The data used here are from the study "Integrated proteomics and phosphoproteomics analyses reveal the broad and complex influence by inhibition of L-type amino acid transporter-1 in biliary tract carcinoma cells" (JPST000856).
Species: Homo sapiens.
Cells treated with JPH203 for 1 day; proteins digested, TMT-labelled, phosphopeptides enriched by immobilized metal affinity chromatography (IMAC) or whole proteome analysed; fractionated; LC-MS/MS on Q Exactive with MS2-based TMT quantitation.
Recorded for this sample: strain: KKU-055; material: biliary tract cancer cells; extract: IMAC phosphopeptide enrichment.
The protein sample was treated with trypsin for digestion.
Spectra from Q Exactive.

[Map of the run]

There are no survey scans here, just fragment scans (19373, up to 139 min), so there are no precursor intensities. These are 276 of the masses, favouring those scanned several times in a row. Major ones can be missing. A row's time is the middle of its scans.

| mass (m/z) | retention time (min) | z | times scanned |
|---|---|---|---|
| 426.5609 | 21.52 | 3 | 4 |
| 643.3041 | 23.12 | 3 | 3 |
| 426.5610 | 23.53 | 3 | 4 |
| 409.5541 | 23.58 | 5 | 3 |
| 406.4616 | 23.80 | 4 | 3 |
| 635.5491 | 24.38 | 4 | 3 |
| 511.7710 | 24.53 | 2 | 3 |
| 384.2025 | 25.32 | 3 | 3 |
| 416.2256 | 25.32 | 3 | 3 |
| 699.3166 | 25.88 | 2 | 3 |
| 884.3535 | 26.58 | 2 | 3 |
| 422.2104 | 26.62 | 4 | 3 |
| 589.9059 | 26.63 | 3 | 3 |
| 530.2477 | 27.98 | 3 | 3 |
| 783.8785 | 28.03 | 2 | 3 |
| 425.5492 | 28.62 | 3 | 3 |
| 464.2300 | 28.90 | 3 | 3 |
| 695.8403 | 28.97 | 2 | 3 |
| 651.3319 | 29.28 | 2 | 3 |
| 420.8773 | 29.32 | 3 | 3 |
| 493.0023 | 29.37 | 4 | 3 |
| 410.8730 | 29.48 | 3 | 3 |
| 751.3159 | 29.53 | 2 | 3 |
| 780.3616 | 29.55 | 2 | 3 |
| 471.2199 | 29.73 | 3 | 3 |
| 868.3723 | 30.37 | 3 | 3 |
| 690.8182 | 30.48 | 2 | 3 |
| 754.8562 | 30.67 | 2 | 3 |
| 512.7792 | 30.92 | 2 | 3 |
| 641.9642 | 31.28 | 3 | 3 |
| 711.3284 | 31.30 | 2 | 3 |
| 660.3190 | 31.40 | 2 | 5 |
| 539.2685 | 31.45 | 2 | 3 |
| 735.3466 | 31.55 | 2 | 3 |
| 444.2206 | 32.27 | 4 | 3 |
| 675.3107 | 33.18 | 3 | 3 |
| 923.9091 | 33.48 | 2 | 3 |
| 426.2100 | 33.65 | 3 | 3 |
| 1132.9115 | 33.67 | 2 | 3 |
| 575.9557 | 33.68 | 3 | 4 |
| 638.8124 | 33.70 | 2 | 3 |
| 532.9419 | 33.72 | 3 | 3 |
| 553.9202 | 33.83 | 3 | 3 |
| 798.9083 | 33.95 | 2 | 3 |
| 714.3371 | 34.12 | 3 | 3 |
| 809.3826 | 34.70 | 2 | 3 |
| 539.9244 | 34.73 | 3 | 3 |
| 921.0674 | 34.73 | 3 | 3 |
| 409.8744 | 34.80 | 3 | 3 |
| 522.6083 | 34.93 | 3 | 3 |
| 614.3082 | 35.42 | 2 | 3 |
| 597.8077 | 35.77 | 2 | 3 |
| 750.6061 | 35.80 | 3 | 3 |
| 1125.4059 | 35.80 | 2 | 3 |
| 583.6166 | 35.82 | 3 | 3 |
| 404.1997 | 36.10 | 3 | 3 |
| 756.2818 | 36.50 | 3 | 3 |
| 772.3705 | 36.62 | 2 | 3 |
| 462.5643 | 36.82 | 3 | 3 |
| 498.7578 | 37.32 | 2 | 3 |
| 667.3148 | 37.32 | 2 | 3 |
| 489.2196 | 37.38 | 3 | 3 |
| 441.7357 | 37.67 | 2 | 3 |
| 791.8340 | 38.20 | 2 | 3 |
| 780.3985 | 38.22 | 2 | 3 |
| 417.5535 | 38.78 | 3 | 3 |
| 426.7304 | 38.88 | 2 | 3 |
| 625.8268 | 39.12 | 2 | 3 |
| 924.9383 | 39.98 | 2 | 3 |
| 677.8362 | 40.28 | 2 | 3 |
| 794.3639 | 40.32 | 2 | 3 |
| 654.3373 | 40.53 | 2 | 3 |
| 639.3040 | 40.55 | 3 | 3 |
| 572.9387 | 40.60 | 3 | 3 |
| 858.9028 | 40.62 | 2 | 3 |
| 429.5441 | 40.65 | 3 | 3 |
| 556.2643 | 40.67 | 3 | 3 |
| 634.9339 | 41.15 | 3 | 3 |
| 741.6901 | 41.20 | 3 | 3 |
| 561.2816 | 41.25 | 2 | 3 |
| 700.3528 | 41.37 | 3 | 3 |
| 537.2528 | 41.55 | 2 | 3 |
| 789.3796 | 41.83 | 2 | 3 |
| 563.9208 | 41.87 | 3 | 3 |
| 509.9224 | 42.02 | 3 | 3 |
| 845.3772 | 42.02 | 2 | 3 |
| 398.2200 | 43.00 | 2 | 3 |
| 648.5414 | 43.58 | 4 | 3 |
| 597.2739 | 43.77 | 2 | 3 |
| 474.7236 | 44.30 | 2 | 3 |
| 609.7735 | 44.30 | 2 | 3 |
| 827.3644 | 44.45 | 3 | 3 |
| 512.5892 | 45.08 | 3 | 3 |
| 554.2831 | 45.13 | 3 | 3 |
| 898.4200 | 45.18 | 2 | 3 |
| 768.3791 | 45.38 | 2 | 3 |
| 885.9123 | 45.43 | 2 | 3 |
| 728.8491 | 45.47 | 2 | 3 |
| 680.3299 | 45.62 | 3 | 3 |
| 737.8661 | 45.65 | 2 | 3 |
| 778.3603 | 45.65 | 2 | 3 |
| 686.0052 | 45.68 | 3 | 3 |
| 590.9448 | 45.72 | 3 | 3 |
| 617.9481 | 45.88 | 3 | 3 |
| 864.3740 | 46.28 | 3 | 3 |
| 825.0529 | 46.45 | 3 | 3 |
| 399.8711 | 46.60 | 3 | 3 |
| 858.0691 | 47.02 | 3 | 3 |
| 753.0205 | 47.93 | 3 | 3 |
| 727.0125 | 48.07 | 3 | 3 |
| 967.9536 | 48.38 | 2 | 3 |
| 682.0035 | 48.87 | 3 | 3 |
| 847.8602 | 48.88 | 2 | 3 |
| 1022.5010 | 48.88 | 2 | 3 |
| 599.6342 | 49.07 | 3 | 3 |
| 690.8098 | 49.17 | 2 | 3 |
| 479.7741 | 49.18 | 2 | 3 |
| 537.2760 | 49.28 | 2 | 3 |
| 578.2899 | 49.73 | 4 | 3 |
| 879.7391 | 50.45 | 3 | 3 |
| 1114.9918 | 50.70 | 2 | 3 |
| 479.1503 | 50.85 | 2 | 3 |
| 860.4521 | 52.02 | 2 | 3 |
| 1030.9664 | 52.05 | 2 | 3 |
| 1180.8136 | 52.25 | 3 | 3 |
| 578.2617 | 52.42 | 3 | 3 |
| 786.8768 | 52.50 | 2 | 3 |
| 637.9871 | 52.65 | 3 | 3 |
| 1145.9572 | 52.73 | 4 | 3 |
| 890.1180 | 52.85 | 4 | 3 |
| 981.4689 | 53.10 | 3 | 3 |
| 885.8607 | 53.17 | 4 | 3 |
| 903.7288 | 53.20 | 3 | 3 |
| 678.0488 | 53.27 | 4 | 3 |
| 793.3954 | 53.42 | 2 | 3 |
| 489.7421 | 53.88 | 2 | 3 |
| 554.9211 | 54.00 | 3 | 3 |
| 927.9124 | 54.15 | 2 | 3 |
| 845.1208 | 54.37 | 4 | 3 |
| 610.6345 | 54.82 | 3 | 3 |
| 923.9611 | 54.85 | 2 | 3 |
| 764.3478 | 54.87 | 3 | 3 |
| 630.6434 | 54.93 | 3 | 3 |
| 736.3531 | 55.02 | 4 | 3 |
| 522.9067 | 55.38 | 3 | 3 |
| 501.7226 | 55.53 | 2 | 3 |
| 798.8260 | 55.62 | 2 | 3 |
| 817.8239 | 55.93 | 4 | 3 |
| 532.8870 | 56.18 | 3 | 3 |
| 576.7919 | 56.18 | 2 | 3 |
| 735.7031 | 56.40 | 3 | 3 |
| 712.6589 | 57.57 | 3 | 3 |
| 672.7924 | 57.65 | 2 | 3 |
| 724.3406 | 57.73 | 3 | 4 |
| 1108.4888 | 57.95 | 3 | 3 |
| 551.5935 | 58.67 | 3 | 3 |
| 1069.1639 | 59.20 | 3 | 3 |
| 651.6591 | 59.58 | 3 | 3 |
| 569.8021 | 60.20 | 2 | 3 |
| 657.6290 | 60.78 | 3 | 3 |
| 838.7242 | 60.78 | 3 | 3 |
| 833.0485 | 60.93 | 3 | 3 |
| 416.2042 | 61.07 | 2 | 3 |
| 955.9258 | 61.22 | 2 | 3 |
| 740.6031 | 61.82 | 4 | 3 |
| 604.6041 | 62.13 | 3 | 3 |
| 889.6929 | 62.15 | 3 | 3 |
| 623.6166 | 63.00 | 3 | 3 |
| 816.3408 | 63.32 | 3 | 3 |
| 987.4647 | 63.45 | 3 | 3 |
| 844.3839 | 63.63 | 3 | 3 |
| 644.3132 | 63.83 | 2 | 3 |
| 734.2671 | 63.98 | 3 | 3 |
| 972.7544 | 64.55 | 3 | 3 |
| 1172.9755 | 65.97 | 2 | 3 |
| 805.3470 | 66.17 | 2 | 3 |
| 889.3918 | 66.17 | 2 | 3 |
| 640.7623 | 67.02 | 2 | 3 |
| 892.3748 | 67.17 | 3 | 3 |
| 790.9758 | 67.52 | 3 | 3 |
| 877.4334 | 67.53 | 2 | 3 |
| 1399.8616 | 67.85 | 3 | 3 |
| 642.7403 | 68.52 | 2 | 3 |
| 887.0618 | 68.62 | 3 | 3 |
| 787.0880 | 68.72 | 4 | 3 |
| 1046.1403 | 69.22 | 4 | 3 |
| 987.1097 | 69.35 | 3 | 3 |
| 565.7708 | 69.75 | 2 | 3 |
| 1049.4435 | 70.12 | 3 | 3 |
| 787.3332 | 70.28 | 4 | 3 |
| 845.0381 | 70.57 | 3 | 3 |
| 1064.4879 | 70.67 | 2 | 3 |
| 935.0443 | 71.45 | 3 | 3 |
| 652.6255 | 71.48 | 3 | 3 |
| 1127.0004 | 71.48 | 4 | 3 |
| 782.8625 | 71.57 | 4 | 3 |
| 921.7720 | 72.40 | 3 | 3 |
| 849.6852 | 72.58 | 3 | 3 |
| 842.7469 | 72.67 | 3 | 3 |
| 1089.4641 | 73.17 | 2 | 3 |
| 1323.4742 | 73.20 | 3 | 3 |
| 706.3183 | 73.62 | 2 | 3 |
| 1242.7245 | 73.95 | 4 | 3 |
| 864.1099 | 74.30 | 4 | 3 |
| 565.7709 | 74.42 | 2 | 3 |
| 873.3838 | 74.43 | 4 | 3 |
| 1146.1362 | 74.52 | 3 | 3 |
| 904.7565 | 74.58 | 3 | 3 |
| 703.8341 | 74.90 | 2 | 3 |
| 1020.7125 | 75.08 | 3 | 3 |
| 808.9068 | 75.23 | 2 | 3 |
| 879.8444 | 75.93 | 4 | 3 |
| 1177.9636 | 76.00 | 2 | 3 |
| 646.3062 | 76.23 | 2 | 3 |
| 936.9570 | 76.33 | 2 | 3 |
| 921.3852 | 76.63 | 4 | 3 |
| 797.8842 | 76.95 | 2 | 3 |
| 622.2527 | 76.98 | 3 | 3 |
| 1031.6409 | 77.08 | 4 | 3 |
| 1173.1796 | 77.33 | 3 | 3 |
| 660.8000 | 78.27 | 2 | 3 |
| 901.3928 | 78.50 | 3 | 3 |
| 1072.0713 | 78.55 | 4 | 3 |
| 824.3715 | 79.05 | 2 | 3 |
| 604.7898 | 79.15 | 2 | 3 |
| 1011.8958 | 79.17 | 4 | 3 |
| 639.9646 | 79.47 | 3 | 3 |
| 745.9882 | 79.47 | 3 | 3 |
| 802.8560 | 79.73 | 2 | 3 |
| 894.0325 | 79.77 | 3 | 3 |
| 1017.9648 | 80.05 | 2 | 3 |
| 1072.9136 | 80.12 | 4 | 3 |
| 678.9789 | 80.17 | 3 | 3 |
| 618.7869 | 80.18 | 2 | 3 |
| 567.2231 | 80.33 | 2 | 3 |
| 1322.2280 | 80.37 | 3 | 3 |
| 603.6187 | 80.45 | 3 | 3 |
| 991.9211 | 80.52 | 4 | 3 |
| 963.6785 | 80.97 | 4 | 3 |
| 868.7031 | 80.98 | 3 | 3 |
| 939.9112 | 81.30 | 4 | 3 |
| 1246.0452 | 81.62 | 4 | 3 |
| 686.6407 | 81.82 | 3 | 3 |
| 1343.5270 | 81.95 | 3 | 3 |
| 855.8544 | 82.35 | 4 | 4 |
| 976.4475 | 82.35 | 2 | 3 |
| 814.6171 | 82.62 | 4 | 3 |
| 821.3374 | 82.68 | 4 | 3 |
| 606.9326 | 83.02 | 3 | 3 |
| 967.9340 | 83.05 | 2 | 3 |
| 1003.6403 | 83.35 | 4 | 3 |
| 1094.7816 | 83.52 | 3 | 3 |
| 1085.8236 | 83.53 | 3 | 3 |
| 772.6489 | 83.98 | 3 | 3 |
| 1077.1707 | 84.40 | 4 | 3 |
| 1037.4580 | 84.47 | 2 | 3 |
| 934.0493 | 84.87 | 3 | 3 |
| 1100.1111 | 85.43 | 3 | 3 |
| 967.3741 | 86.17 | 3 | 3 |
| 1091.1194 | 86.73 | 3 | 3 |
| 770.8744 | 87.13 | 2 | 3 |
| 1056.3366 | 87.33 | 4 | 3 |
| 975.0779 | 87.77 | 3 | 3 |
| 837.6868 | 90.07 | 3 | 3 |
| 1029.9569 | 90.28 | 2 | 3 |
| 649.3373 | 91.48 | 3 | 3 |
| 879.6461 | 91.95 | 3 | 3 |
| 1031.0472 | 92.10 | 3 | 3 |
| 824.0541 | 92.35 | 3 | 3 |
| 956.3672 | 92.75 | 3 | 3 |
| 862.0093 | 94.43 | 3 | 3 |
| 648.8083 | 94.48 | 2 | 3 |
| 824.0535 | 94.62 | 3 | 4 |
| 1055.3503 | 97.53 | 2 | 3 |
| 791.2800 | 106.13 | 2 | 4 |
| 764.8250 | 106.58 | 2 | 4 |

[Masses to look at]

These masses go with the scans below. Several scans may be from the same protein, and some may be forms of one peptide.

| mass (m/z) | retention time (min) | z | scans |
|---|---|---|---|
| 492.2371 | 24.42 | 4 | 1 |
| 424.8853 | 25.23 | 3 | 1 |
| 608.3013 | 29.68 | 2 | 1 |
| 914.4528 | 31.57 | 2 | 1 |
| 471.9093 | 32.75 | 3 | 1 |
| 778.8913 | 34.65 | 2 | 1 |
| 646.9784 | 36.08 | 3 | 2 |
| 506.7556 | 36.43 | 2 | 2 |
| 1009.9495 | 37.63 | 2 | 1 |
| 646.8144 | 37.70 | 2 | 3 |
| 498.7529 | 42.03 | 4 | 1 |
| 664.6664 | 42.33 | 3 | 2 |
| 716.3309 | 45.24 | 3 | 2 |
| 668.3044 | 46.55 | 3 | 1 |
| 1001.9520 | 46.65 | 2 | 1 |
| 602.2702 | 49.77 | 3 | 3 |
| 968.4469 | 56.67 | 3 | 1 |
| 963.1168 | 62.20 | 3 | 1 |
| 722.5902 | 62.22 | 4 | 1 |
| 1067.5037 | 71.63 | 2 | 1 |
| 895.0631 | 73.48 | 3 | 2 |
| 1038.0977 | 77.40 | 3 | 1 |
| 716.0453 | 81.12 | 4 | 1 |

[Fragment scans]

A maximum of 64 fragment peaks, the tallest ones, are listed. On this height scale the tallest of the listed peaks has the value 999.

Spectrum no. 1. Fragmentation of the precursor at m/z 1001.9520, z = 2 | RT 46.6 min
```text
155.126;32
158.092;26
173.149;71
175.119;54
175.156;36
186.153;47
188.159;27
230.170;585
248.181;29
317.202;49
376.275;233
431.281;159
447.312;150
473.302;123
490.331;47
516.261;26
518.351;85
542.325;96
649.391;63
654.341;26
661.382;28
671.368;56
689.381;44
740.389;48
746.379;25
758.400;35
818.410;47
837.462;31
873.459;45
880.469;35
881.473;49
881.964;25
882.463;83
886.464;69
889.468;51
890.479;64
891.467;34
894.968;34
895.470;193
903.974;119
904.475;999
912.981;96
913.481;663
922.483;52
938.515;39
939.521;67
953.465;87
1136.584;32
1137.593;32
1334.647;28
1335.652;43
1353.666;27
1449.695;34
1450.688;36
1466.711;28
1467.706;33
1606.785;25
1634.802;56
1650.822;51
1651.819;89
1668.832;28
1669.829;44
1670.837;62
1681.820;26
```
First choice: [TMT6plex]-SRS[Phospho]ES[Phospho]ETSTMAAK[TMT6plex] (40%) / [TMT6plex]-SRS[Phospho]ESET[Phospho]STMAAK[TMT6plex] (35%) / [TMT6plex]-SRSES[Phospho]ET[Phospho]STMAAK[TMT6plex] (10%)
The site of the modification is ambiguous.
What each peak is, taking the likeliest candidate: 230.170 whole tag, 317.202 b1, 376.275 y1, 447.312 y2, 473.302 b2, 518.351 y3, 542.325 b3-H3PO4, 649.391 y4, 671.368 b4-H3PO4, 837.462 y6, 938.515 y7, 1136.584 y9-H3PO4, 1137.593 y9-H3PO4 M+1

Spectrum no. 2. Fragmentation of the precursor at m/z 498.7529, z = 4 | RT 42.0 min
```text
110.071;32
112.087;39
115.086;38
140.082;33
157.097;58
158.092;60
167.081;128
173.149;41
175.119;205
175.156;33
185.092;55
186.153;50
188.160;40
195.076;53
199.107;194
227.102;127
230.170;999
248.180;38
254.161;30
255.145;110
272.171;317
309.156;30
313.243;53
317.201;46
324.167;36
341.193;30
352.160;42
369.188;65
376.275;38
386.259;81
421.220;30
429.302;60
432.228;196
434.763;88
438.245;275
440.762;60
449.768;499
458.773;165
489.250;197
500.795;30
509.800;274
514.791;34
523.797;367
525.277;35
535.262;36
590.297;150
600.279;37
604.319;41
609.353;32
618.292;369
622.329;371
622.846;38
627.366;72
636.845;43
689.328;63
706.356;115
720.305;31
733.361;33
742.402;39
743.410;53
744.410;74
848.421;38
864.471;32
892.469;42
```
First choice: [TMT6plex]-SDGEAK[TMT6plex]PEPSPS[Phospho]PR (95%)
What each peak is: 112.087 imm. R-NH3, 158.092 y1-NH3, 175.119 y1, 230.170 whole tag, 254.161 y2-H2O, 255.145 y2-NH3, 272.171 y2, 317.201 b1, 341.193 y3-H3PO4, 432.228 b2, 438.245 y4-H3PO4, 489.250 b3, 514.791 b6-H2O++, 523.797 b6++, 525.277 y5-H3PO4, 590.297 a4, 600.279 b4-H2O, 618.292 b4, 622.329 y6-H3PO4, 636.845 b8++, 689.328 b5, 720.305 y6, 848.421 y8-H3PO4

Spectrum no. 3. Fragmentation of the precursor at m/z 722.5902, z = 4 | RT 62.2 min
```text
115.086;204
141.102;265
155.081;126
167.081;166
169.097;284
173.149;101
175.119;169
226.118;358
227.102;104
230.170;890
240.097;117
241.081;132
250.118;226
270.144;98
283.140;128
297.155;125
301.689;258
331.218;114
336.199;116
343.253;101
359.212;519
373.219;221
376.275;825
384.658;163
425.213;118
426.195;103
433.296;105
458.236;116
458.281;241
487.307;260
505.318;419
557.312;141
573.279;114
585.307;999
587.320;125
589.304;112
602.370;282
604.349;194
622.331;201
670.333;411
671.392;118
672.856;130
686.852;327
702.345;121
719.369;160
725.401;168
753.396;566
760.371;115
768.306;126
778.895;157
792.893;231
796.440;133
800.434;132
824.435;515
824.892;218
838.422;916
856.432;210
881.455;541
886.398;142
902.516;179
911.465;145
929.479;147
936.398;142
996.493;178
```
First choice: [TMT6plex]-EPEPAAGPQAEESATVSAPAPMS[Phospho]PTR (90%)
What each peak is: 175.119 y1, 226.118 internal AGP, 230.170 whole tag, 283.140 internal GPQ, 297.155 internal PQA, 331.218 a1, 359.212 b1, 373.219 y3, 384.658 y6++, 426.195 internal PQAE, 557.312 a3, 573.279 y5-H3PO4, 585.307 b3, 670.333 y6-H3PO4, 725.401 a5, 753.396 b5, 768.306 y6, 796.440 a6, 824.435 b6, 838.422 y8-H3PO4, 881.455 b7, 936.398 y8, 996.493 y10-H3PO4

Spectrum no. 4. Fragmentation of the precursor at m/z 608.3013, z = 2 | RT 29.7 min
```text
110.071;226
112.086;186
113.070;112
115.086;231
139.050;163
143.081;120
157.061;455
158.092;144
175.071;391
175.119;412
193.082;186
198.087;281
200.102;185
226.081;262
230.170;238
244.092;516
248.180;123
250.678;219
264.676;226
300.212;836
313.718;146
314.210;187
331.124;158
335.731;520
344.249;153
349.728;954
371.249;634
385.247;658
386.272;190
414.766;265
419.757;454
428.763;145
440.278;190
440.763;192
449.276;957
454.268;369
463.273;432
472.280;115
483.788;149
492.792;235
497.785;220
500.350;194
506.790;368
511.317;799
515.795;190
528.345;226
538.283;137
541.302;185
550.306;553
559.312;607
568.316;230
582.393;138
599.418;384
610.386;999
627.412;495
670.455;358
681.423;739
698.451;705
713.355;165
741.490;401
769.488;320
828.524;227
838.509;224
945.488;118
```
First choice: [TMT6plex]-RAAVAASSS[Phospho]S (65%) / [TMT6plex]-RAAVAAS[Phospho]SSS (20%) / [TMT6plex]-RAAVAASS[Phospho]SS (15%)
The site of the modification is ambiguous.
What each peak is, taking the likeliest candidate: 112.086 imm. R-NH3, 115.086 internal AA-CO, 143.081 internal AA, 175.071 y2-H3PO4, 230.170 whole tag, 349.728 b5++, 385.247 b6++, 386.272 b1, 419.757 b7-H2O++, 428.763 b7++, 440.278 b2-NH3, 463.273 b8-H2O++, 472.280 b8++, 500.350 a3, 506.790 b9-H3PO4++, 511.317 b3-NH3, 528.345 b3, 559.312 p-H3PO4++, 599.418 a4, 610.386 b4-NH3, 627.412 b4, 670.455 a5, 681.423 b5-NH3, 698.451 b5, 741.490 a6, 769.488 b6, 838.509 b7-H2O

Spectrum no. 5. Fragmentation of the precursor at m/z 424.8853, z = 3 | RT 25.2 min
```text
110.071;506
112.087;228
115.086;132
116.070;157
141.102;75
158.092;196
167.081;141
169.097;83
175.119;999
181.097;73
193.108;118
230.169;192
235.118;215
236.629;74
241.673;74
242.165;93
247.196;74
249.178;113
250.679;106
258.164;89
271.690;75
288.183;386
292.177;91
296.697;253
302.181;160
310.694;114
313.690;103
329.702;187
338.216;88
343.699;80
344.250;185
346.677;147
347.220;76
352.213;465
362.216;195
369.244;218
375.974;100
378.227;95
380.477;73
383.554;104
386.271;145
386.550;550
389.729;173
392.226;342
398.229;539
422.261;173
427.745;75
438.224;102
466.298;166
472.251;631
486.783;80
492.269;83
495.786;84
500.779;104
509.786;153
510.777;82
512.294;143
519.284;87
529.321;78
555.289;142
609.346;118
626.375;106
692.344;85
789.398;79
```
First choice: [TMT6plex]-RPHT[Phospho]PAER (99%)
What each peak is: 110.071 imm. H, 112.087 imm. R-NH3, 158.092 y1-NH3, 175.119 y1, 230.169 whole tag, 236.629 y4++, 242.165 b2++, 302.181 b3-NH3++, 310.694 b3++, 346.677 y6-H3PO4++, 352.213 b4-H3PO4++, 386.271 b1, 392.226 p-H3PO4+++, 466.298 b2-NH3, 472.251 y4, 500.779 b7-H3PO4++, 555.289 y5-H3PO4, 692.344 y6-H3PO4, 789.398 y7-H3PO4

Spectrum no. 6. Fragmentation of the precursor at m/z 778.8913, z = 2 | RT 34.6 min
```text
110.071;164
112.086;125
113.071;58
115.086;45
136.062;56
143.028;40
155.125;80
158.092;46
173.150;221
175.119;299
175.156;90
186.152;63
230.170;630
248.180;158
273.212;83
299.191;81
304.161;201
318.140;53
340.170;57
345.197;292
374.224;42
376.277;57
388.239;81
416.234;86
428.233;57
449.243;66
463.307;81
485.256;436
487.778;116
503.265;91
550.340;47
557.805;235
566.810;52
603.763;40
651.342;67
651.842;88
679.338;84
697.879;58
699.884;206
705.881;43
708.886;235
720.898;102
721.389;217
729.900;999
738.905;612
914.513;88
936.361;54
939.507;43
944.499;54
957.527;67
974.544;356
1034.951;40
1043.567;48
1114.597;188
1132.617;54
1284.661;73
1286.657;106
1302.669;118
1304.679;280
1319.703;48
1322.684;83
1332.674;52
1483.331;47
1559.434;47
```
First choice: [TMT6plex]-DAS[Phospho]PSK[TMT6plex]EER (99%)
What each peak is: 112.086 imm. R-NH3, 158.092 y1-NH3, 175.119 y1, 230.170 whole tag, 304.161 y2, 345.197 b1, 388.239 a2, 416.234 b2, 485.256 b3-H3PO4, 487.778 y6++, 557.805 y8-H3PO4++, 729.900 p-H3PO4++, 957.527 y6-NH3, 974.544 y6, 1043.567 y7-H3PO4, 1114.597 y8-H3PO4

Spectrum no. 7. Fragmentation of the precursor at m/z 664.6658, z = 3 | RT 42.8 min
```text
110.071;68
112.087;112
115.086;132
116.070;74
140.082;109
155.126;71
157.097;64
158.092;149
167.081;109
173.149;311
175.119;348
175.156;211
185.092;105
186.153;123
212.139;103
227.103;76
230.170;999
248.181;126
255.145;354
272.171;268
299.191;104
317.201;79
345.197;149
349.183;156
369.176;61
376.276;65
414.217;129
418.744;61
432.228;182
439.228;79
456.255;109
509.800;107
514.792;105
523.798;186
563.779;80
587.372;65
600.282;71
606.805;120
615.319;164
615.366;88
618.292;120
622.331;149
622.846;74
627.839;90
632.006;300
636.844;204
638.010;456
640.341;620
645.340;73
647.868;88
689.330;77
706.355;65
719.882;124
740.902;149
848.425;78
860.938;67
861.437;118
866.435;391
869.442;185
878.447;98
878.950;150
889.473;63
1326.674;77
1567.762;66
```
First choice: [TMT6plex]-S[Phospho]DGEAK[TMT6plex]PEPSPSPR (95%)
What each peak is: 112.087 imm. R-NH3, 158.092 y1-NH3, 175.119 y1, 230.170 whole tag, 255.145 y2-NH3, 272.171 y2, 369.176 a1, 414.217 b2-H3PO4, 439.228 y4-NH3, 456.255 y4, 514.792 b6-H3PO4++, 563.779 b6++, 600.282 b4-H3PO4, 615.366 internal GEAK[TMT6plex], 622.331 y6-H2O, 627.839 b8-H3PO4++, 632.006 p-H3PO4+++, 640.341 y6, 647.868 y10++, 719.882 b10-H3PO4++, 740.902 y12++, 848.425 y8-H2O, 866.435 y8

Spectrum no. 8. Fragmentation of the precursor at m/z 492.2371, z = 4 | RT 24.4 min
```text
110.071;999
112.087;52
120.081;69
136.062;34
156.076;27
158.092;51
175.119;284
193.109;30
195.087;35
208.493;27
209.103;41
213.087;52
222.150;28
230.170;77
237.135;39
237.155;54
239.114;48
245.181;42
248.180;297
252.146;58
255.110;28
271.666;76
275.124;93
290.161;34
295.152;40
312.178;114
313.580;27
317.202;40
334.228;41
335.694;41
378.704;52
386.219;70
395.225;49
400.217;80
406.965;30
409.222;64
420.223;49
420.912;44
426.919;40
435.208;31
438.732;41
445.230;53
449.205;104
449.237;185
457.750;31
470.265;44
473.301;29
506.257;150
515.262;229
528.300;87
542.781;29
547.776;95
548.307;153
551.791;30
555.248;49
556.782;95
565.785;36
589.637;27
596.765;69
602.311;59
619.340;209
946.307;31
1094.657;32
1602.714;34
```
First choice: [TMT6plex]-SRS[Phospho]QEPDTHAVHHR (98%)
What each peak is: 110.071 imm. H, 112.087 imm. R-NH3, 158.092 y1-NH3, 175.119 y1, 209.103 internal HA, 213.087 internal PD, 230.170 whole tag, 237.135 internal VH, 237.155 b2++, 239.114 internal TH, 271.666 b3-H3PO4++, 275.124 internal HH, 295.152 y2-NH3, 312.178 y2, 317.202 b1, 335.694 b4-H3PO4++, 378.704 y6++, 400.217 b5-H3PO4++, 409.222 internal THAV, 420.223 y7-H2O++, 445.230 internal HAVH, 449.205 b5++, 449.237 y3, 473.301 b2, 506.257 b7-H3PO4++, 548.307 y4, 555.248 b7++, 556.782 b8-H3PO4++, 596.765 b8-H2O++, 602.311 y5-NH3, 619.340 y5

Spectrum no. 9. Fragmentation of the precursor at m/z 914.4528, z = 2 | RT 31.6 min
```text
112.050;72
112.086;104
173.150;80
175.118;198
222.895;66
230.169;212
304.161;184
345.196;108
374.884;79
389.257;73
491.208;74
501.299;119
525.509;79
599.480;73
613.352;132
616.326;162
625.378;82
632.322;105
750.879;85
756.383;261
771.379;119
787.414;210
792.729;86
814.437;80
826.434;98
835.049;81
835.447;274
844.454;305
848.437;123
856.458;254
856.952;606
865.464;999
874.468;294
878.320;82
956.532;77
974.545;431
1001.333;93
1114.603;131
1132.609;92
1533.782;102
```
Compared with scan 6, this peptide measures about 271.12 Da heavier. Shared peaks include that scan's b1, y1, y2 and y6.
First choice: [TMT6plex]-DRDAS[Phospho]PSK[TMT6plex]EER (99%)
What each peak is: 112.086 imm. R-NH3, 175.118 y1, 230.169 whole tag, 304.161 y2, 345.196 b1, 501.299 b2, 616.326 b3, 756.383 b5-H3PO4, 865.464 p-H3PO4++, 956.532 y6-H2O, 974.545 y6, 1114.603 y8-H3PO4

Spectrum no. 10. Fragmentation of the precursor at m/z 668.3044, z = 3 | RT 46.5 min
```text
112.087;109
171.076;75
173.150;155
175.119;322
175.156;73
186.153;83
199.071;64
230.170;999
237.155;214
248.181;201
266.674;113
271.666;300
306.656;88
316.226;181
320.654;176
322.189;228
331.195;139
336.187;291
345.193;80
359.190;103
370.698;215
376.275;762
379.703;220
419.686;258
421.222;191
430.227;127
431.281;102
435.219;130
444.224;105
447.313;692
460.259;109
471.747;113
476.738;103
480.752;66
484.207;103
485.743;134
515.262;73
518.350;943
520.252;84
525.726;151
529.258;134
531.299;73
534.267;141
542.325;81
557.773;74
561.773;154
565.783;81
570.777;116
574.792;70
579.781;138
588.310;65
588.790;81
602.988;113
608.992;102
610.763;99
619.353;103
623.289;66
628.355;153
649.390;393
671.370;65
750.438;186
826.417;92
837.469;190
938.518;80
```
First choice: [TMT6plex]-SRS[Phospho]ES[Phospho]ETSTMAAK[TMT6plex] (85%) / [TMT6plex]-S[Phospho]RSES[Phospho]ETSTMAAK[TMT6plex] (10%)
The site of the modification is ambiguous.
What each peak is, taking the likeliest candidate: 112.087 imm. R-NH3, 230.170 whole tag, 237.155 b2++, 271.666 b3-H3PO4++, 320.654 b3++, 336.187 b4-H3PO4++, 376.275 y1, 419.686 b5-H3PO4++, 447.313 y2, 484.207 b6-H3PO4++, 518.350 y3, 542.325 b3-H3PO4, 649.390 y4, 671.370 b4-H3PO4, 750.438 y5, 837.469 y6, 938.518 y7

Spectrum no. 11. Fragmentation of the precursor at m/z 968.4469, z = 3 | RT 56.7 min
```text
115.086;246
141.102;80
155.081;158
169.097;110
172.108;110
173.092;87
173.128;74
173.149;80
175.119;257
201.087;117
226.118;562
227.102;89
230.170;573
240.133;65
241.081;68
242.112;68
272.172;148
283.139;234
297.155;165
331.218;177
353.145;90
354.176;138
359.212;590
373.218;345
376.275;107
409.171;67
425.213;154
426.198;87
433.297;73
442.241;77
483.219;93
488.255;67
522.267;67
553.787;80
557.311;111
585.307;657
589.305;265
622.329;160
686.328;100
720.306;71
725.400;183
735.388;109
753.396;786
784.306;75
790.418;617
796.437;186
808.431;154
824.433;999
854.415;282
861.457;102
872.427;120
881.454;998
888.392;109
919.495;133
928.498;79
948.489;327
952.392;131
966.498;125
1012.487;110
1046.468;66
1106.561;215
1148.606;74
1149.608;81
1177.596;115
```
Compared with scan 3, the neutral mass is about 15.99 Da heavier. Recurring here: scan 3's b1, b3, b5, b6, b7, y1 and y3. Moved by the same mass: scan 3's y6 to 784.306, y8 to 952.392.
First choice: [TMT6plex]-EPEPAAGPQAEESATVSAPAPM[Oxidation]S[Phospho]PTR (99%)
What each peak is: 141.102 internal PA-CO, 155.081 internal GP, 169.097 internal PA, 173.092 internal AT, 175.119 y1, 201.087 internal AE, 226.118 internal PQ, 227.102 internal PE, 230.170 whole tag, 240.133 internal PAA, 283.139 internal GPQ, 297.155 internal PQA, 331.218 a1, 354.176 internal AGPQ, 359.212 b1, 373.218 y3, 426.198 internal PQAE, 442.241 y4-H3PO4, 522.267 internal PAAGPQ, 557.311 a3, 585.307 b3, 686.328 y6-H3PO4, 720.306 y6-CH4SO, 725.400 a5, 735.388 b5-H2O, 753.396 b5, 784.306 y6, 796.437 a6, 824.433 b6, 854.415 y8-H3PO4, 881.454 b7, 888.392 y8-CH4SO, 952.392 y8, 1012.487 y10-H3PO4, 1046.468 y10-CH4SO, 1106.561 b9, 1149.608 a10, 1177.596 b10

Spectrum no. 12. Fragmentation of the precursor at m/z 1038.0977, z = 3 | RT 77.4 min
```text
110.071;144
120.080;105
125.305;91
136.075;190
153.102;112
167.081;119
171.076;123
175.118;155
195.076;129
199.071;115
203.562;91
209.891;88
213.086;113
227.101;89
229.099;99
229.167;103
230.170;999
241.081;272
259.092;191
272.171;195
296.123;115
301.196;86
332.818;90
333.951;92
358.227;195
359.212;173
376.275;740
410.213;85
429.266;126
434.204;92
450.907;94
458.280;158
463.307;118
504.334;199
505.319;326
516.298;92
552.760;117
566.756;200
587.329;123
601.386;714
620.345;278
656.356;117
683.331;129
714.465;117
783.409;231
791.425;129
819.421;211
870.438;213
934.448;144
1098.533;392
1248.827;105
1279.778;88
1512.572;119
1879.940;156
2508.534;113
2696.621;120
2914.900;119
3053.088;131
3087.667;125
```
First choice: [TMT6plex]-QASAS[Phospho]YDS[Phospho]EEEEEGLPMSYDEK[TMT6plex] (99%)
What each peak is: 136.075 imm. Y, 230.170 whole tag, 358.227 b1, 376.275 y1, 429.266 b2, 505.319 y2, 516.298 b3, 587.329 b4, 620.345 y3, 656.356 b5-H3PO4, 783.409 y4, 819.421 b6-H3PO4, 870.438 y5, 934.448 b7-H3PO4, 1098.533 y7

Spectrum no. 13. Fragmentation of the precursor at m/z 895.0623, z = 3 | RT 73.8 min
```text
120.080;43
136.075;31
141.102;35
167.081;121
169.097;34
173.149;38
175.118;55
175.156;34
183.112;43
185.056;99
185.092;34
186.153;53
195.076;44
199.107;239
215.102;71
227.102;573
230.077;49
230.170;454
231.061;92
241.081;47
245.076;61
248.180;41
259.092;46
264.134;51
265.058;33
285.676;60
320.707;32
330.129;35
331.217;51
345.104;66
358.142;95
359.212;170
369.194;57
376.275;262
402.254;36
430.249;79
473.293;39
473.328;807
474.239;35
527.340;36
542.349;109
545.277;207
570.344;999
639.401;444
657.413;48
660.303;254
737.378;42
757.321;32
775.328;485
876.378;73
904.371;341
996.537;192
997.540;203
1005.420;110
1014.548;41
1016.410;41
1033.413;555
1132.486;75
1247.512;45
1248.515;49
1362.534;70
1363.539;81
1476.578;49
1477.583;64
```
First choice: [TMT6plex]-EADDDEEVDDNIPEMPS[Phospho]PK[TMT6plex] (99%)
What each peak is: 199.107 internal PE-CO, 215.102 internal VD, 227.102 internal PE, 230.077 internal DN, 230.170 whole tag, 231.061 internal DD, 241.081 internal EE-H2O, 245.076 internal DE, 259.092 internal EE, 265.058 internal PS[Phospho], 330.129 internal VDD, 331.217 a1, 345.104 internal DDN, 358.142 internal PEM, 359.212 b1, 369.194 y4++, 376.275 y1, 402.254 a2, 430.249 b2, 473.328 y2, 542.349 y3-H3PO4, 545.277 b3, 639.401 y4-H3PO4, 660.303 b4, 737.378 y4, 757.321 b5-H2O, 775.328 b5, 876.378 a6, 904.371 b6, 996.537 y7-H3PO4, 997.540 y7-H3PO4 M+1, 1005.420 a7, 1033.413 b7, 1132.486 b8, 1247.512 b9, 1248.515 b9 M+1, 1362.534 b10, 1363.539 b10 M+1, 1476.578 b11, 1477.583 b11 M+1

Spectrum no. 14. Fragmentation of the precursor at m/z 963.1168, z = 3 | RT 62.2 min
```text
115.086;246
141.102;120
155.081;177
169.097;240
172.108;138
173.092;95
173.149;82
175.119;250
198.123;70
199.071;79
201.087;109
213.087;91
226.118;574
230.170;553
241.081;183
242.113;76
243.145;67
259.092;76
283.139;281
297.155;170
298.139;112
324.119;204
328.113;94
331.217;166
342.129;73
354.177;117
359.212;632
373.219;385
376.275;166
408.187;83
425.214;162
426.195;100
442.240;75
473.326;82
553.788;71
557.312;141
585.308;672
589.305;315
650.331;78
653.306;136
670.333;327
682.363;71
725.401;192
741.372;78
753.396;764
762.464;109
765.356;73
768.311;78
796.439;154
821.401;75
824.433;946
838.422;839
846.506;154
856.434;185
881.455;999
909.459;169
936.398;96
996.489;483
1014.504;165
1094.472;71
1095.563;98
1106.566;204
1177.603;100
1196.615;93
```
The same neutral mass as scan 3, at another charge and at about the same time. Recurring here: scan 3's b3, b5, b6, b7, y1, y3, y6 and y8.
First choice: [TMT6plex]-EPEPAAGPQAEESATVSAPAPMS[Phospho]PTR (99%)
What each peak is: 141.102 internal PA-CO, 155.081 internal GP, 169.097 internal PA, 173.092 internal AT, 175.119 y1, 198.123 internal PQ-CO, 201.087 internal AE, 226.118 internal PQ, 230.170 whole tag, 241.081 internal EE-H2O, 259.092 internal EE, 283.139 internal GPQ, 297.155 internal PQA, 298.139 internal EPA, 331.217 a1, 354.177 internal AGPQ, 359.212 b1, 373.219 y3, 426.195 internal PQAE, 442.240 y4-H3PO4, 557.312 a3, 585.308 b3, 670.333 y6-H3PO4, 682.363 b4, 725.401 a5, 741.372 y7-H3PO4, 753.396 b5, 768.311 y6, 796.439 a6, 824.433 b6, 838.422 y8-H3PO4, 881.455 b7, 909.459 y9-H3PO4, 936.398 y8, 996.489 y10-H3PO4, 1094.472 y10, 1095.563 y11-H3PO4, 1106.566 b9, 1177.603 b10, 1196.615 y12-H3PO4

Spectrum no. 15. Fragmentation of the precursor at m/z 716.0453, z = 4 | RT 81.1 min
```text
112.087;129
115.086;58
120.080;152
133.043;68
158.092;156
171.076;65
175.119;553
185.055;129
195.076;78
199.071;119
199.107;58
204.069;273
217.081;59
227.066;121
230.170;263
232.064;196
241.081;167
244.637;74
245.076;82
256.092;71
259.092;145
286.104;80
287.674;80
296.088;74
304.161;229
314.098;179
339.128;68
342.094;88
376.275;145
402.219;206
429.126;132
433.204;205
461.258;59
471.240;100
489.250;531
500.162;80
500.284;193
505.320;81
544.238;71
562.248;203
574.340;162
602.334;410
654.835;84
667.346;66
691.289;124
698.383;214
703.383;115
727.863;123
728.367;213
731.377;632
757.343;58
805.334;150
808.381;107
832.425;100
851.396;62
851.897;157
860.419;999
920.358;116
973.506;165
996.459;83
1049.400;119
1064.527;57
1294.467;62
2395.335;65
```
First choice: [TMT6plex]-GDSIEEILADS[Phospho]EDEEDNEEEER (99%)
What each peak is: 112.087 imm. R-NH3, 158.092 y1-NH3, 175.119 y1, 217.081 internal ED-CO, 227.066 internal ED-H2O, 230.170 whole tag, 241.081 internal EE-H2O, 245.076 internal ED, 259.092 internal EE, 304.161 y2, 402.219 b2, 433.204 y3, 461.258 a3, 471.240 b3-H2O, 489.250 b3, 544.238 y4-H2O, 562.248 y4, 574.340 a4, 602.334 b4, 691.289 y5, 703.383 a5, 731.377 b5, 805.334 y6, 832.425 a6, 860.419 b6, 920.358 y7, 973.506 b7, 1049.400 y8

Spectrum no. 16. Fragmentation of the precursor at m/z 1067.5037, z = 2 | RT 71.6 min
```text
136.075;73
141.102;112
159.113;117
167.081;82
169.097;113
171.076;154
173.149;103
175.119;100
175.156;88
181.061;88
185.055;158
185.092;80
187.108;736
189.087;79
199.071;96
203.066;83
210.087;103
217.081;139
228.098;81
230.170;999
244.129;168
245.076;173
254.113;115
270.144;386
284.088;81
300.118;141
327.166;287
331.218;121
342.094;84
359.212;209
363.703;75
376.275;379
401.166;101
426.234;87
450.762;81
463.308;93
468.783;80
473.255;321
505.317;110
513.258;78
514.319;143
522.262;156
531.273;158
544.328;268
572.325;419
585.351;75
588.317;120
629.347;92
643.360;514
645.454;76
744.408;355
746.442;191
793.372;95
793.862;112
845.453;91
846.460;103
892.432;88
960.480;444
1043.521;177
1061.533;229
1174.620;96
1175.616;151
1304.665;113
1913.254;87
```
First choice: [TMT6plex]-ENVATTDTLES[Phospho]TTVGTSV (40%) / [TMT6plex]-ENVATTDTLESTTVGTS[Phospho]V (25%) / [TMT6plex]-ENVATTDTLEST[Phospho]TVGTSV (15%) / [TMT6plex]-ENVATTDTLESTT[Phospho]VGTSV (15%)
The site of the modification is ambiguous.
What each peak is, taking the likeliest candidate: 187.108 y2-H2O, 230.170 whole tag, 331.218 a1, 359.212 b1, 473.255 b2, 544.328 a3, 572.325 b3, 643.360 b4, 744.408 b5, 845.453 b6, 960.480 b7, 1043.521 b8-H2O, 1061.533 b8, 1174.620 b9

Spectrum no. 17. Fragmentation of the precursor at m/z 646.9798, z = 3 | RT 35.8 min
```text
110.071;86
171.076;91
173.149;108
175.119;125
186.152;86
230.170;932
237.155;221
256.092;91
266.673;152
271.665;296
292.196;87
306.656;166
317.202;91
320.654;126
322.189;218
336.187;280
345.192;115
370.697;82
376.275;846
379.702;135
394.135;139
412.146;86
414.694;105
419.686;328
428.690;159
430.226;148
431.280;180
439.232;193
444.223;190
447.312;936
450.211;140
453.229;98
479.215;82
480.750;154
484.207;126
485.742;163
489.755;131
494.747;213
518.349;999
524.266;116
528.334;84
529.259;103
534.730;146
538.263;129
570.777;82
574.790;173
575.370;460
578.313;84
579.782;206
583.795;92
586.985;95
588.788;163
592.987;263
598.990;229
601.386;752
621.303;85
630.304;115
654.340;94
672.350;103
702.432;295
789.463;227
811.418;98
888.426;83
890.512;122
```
Compared with scan 10, the neutral mass is about 63.97 Da lighter. Shared peaks include that scan's b2++, b3++, y1, y2 and y3.
First choice: [TMT6plex]-SRS[Phospho]ESETSTM[Oxidation]AAK[TMT6plex] (75%) / [TMT6plex]-SRSES[Phospho]ETSTM[Oxidation]AAK[TMT6plex] (20%)
The site of the modification is ambiguous.
What each peak is, taking the likeliest candidate: 230.170 whole tag, 237.155 b2++, 271.665 b3-H3PO4++, 317.202 b1, 320.654 b3++, 336.187 b4-H3PO4++, 376.275 y1, 379.702 b5-H3PO4++, 419.686 b5-H2O++, 428.690 b5++, 444.223 b6-H3PO4++, 447.312 y2, 484.207 b6-H2O++, 494.747 b7-H3PO4++, 518.349 y3, 534.730 b7-H2O++, 538.263 b8-H3PO4++, 588.788 b9-H3PO4++, 601.386 y4-CH4SO, 702.432 y5-CH4SO, 789.463 y6-CH4SO, 890.512 y7-CH4SO

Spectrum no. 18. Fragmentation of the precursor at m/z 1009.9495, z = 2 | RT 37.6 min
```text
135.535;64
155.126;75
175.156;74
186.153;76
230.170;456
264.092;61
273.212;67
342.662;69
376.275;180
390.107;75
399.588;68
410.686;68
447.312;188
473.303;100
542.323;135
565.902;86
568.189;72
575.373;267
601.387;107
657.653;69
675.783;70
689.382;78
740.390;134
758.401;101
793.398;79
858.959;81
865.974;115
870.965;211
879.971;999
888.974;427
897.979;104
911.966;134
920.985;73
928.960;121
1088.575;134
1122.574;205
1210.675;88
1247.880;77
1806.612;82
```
First choice: [TMT6plex]-SRSES[Phospho]ETS[Phospho]TM[Oxidation]AAK[TMT6plex] (20%) / [TMT6plex]-SRSES[Phospho]ETST[Phospho]M[Oxidation]AAK[TMT6plex] (20%) / [TMT6plex]-SRSES[Phospho]ET[Phospho]STM[Oxidation]AAK[TMT6plex] (15%) / [TMT6plex]-SRSESET[Phospho]S[Phospho]TM[Oxidation]AAK[TMT6plex] (10%)
The site of the modification is ambiguous.
What each peak is, taking the likeliest candidate: 230.170 whole tag, 376.275 y1, 447.312 y2, 473.303 b2, 542.323 b3-H2O, 601.387 y4-CH4SO, 689.382 b4, 758.401 b5-H3PO4

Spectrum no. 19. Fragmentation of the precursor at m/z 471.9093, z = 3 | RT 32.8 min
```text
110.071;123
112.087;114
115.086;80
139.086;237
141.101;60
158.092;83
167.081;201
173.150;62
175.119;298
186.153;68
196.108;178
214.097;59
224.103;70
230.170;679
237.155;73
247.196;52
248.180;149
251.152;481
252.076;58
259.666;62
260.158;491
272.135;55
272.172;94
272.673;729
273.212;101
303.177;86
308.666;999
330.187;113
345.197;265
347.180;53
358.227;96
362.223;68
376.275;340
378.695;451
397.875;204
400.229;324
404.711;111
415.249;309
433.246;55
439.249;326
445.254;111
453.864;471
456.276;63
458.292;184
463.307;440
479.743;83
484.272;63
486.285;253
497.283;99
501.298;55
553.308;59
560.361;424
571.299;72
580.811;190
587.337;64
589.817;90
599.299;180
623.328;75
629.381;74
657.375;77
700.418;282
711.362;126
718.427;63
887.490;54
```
Compared with scan 9, the neutral mass is about 414.18 Da lighter. Shared peaks include that scan's b1 and b2. Shifted by that mass: that scan's y6 to 560.361 (y3 here).
First choice: [TMT6plex]-DRDAS[Phospho]PSK[TMT6plex] (99%)
What each peak is: 112.087 imm. R-NH3, 230.170 whole tag, 251.152 b2++, 272.172 y3-NH3++, 308.666 b3++, 345.197 b1, 376.275 y1, 378.695 b5-H3PO4++, 439.249 p-H3PO4+++, 463.307 y2, 484.272 b2-NH3, 501.298 b2, 560.361 y3, 599.299 b3-NH3, 629.381 y4-H3PO4, 700.418 y5-H3PO4

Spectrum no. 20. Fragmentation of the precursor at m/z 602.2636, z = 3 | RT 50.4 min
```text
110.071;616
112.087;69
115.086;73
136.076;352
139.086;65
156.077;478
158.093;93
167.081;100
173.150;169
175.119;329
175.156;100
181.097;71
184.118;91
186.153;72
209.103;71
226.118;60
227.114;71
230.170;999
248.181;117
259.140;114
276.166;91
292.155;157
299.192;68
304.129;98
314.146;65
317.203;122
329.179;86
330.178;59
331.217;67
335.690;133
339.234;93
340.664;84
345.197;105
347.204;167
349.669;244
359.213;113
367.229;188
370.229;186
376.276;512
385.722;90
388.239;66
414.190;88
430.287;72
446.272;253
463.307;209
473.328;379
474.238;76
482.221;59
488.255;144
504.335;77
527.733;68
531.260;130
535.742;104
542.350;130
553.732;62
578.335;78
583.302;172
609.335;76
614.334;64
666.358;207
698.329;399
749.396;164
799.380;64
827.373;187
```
First choice: [TMT6plex]-HTDDEMT[Phospho]GYVATR (99%)
What each peak is: 110.071 imm. H, 112.087 imm. R-NH3, 136.076 imm. Y, 158.093 y1-NH3, 175.119 y1, 184.118 b1++, 230.170 whole tag, 259.140 y2-NH3, 276.166 y2, 292.155 b3++, 330.178 y3-NH3, 339.234 a1, 340.664 b4-H2O++, 347.204 y3, 349.669 b4++, 367.229 b1, 414.190 b5++, 446.272 y4, 583.302 b3, 609.335 y5, 666.358 y6, 698.329 b4, 749.396 y7-H3PO4, 799.380 a5, 827.373 b5

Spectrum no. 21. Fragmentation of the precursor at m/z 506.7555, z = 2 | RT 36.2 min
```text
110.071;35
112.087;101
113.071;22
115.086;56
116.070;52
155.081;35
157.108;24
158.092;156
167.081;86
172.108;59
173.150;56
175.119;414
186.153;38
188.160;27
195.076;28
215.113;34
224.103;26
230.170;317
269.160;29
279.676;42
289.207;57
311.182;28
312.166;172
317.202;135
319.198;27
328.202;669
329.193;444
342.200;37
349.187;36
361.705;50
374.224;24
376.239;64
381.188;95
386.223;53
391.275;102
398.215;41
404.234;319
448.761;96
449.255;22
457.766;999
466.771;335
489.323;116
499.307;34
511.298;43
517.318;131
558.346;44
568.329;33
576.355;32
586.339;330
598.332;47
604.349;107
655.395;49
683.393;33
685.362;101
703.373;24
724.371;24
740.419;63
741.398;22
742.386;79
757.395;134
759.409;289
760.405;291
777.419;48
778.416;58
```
First choice: [TMT6plex]-SSLS[Phospho]PGR (99%)
What each peak is: 112.087 imm. R-NH3, 155.081 internal PG, 157.108 y1-H2O, 158.092 y1-NH3, 175.119 y1, 215.113 y2-NH3, 230.170 whole tag, 289.207 a1, 311.182 y3-H2O, 312.166 y3-NH3, 317.202 b1, 329.193 y3, 376.239 a2, 386.223 b2-H2O, 398.215 y4-H3PO4, 404.234 b2, 457.766 p-H3PO4++, 489.323 a3, 499.307 b3-H2O, 511.298 y5-H3PO4, 517.318 b3, 586.339 b4-H3PO4, 598.332 y6-H3PO4, 683.393 b5-H3PO4, 740.419 b6-H3PO4

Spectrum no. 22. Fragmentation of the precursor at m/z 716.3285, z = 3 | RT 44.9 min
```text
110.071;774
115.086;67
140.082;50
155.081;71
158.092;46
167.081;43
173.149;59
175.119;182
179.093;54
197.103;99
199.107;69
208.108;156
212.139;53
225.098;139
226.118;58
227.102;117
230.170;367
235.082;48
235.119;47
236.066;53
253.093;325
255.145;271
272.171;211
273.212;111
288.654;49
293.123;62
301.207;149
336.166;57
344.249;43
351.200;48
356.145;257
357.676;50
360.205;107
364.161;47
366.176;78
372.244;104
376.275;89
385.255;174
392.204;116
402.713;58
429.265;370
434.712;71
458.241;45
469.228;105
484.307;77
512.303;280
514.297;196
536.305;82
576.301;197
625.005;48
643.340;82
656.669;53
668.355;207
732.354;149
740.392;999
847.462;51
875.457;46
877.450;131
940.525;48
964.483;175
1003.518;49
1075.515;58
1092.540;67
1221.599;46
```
First choice: [TMT6plex]-AAGM[Oxidation]SS[Phospho]PGAQSHPEELPR (75%) / [TMT6plex]-AAGM[Oxidation]S[Phospho]SPGAQSHPEELPR (25%)
The site of the modification is ambiguous.
What each peak is, taking the likeliest candidate: 110.071 imm. H, 155.081 internal PG, 158.092 y1-NH3, 175.119 y1, 197.103 internal SH-CO, 199.107 internal PE-CO, 225.098 internal SH, 226.118 internal PGA, 227.102 internal PE, 230.170 whole tag, 235.119 internal HP, 255.145 y2-NH3, 272.171 y2, 273.212 a1, 301.207 b1, 344.249 a2, 356.145 internal PEE, 364.161 internal HPE, 372.244 b2, 385.255 y3, 429.265 b3, 469.228 internal PEEL, 512.303 b4-CH4SO, 514.297 y4, 576.301 b4, 643.340 y5, 732.354 b6-H3PO4, 740.392 y6, 877.450 y7, 964.483 y8, 1075.515 y9-NH3, 1092.540 y9

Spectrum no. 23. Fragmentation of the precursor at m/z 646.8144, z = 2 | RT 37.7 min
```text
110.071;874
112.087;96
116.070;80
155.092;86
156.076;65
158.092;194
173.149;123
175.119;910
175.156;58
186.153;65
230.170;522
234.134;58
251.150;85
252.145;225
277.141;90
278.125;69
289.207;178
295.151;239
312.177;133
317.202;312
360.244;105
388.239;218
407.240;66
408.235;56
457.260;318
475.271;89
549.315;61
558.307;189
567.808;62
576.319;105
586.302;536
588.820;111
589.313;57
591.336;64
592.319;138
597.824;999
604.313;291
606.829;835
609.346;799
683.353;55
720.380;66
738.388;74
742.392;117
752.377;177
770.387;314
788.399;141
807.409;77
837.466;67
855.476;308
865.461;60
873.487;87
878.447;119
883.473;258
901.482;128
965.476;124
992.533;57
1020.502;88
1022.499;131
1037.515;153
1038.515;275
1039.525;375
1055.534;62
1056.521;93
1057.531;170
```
First choice: [TMT6plex]-SAS[Phospho]EPSLHR (98%)
What each peak is: 110.071 imm. H, 112.087 imm. R-NH3, 158.092 y1-NH3, 175.119 y1, 230.170 whole tag, 251.150 internal LH, 289.207 a1, 295.151 y2-NH3, 312.177 y2, 317.202 b1, 360.244 a2, 388.239 b2, 408.235 y3-NH3, 457.260 b3-H3PO4, 586.302 b4-H3PO4, 591.336 y5-H2O, 592.319 y5-NH3, 597.824 p-H3PO4++, 609.346 y5, 683.353 b5-H3PO4, 720.380 y6-H2O, 738.388 y6, 770.387 b6-H3PO4, 807.409 y7-H3PO4, 878.447 y8-H3PO4, 883.473 b7-H3PO4

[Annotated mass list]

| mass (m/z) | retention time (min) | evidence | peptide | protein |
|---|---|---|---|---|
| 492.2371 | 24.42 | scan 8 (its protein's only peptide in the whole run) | [TMT6plex]-SRS[Phospho]QEPDTHAVHHR | NKD2 (rests on one peptide) |
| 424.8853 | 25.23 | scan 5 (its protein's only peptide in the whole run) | [TMT6plex]-RPHT[Phospho]PAER | PLEKHA7 (rests on one peptide) |
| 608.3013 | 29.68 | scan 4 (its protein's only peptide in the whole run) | [TMT6plex]-RAAVAASSS[Phospho]S (site uncertain) | RPL37 (rests on one peptide) |
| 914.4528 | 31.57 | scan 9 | [TMT6plex]-DRDAS[Phospho]PSK[TMT6plex]EER | DDX23 |
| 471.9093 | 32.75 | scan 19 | [TMT6plex]-DRDAS[Phospho]PSK[TMT6plex] | DDX23 |
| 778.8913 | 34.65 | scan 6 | [TMT6plex]-DAS[Phospho]PSK[TMT6plex]EER | DDX23 |
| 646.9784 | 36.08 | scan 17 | [TMT6plex]-SRS[Phospho]ESETSTM[Oxidation]AAK[TMT6plex] (site uncertain) | ARK2N |
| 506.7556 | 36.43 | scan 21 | [TMT6plex]-SSLS[Phospho]PGR | DDX23 (or a close relative) |
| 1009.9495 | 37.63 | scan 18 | [TMT6plex]-SRSES[Phospho]ETS[Phospho]TM[Oxidation]AAK[TMT6plex] (only a guess) | ARK2N, if the peptide is right |
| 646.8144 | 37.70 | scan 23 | [TMT6plex]-SAS[Phospho]EPSLHR | ARAF (or a close relative) |
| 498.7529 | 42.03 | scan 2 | [TMT6plex]-SDGEAK[TMT6plex]PEPSPS[Phospho]PR | DNMT1 |
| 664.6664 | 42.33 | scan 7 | [TMT6plex]-S[Phospho]DGEAK[TMT6plex]PEPSPSPR | DNMT1 |
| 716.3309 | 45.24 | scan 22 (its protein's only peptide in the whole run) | [TMT6plex]-AAGM[Oxidation]SS[Phospho]PGAQSHPEELPR (site uncertain) | MYO9B (rests on one peptide) |
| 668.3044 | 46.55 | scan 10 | [TMT6plex]-SRS[Phospho]ES[Phospho]ETSTMAAK[TMT6plex] (site uncertain) | ARK2N |
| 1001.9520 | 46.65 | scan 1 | [TMT6plex]-SRS[Phospho]ES[Phospho]ETSTMAAK[TMT6plex] (site uncertain) | ARK2N |
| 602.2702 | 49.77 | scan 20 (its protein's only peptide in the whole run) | [TMT6plex]-HTDDEMT[Phospho]GYVATR | MAPK14 (rests on one peptide) |
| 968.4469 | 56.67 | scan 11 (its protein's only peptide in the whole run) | [TMT6plex]-EPEPAAGPQAEESATVSAPAPM[Oxidation]S[Phospho]PTR | SCNM1 (rests on one peptide) |
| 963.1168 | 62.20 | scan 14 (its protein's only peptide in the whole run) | [TMT6plex]-EPEPAAGPQAEESATVSAPAPMS[Phospho]PTR | SCNM1 (rests on one peptide) |
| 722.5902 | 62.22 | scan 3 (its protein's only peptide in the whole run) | [TMT6plex]-EPEPAAGPQAEESATVSAPAPMS[Phospho]PTR | SCNM1 (rests on one peptide) |
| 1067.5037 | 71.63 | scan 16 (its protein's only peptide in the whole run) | [TMT6plex]-ENVATTDTLES[Phospho]TTVGTSV (site uncertain) | KARS1 (rests on one peptide) |
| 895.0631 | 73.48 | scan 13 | [TMT6plex]-EADDDEEVDDNIPEMPS[Phospho]PK[TMT6plex] | DNMT1 |
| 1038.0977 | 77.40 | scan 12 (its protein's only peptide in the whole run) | [TMT6plex]-QASAS[Phospho]YDS[Phospho]EEEEEGLPMSYDEK[TMT6plex] | BRD3 (rests on one peptide) |
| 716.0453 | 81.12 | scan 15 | [TMT6plex]-GDSIEEILADS[Phospho]EDEEDNEEEER | RRP12 |

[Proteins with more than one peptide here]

- Scans 2, 7 and 13: 2 peptides of DNA (cytosine-5)-methyltransferase 1 (DNMT1, P26358). These scans cover residues 143-156 and 698-716 of its 1616 residues.
- Scans 6, 9, 19 and 21: 4 peptides of Probable ATP-dependent RNA helicase DDX23 (DDX23, Q9BUQ8). These scans cover residues 10-20 and 106-112 of its 820 residues. 1 of the peptides could also come from a close relative.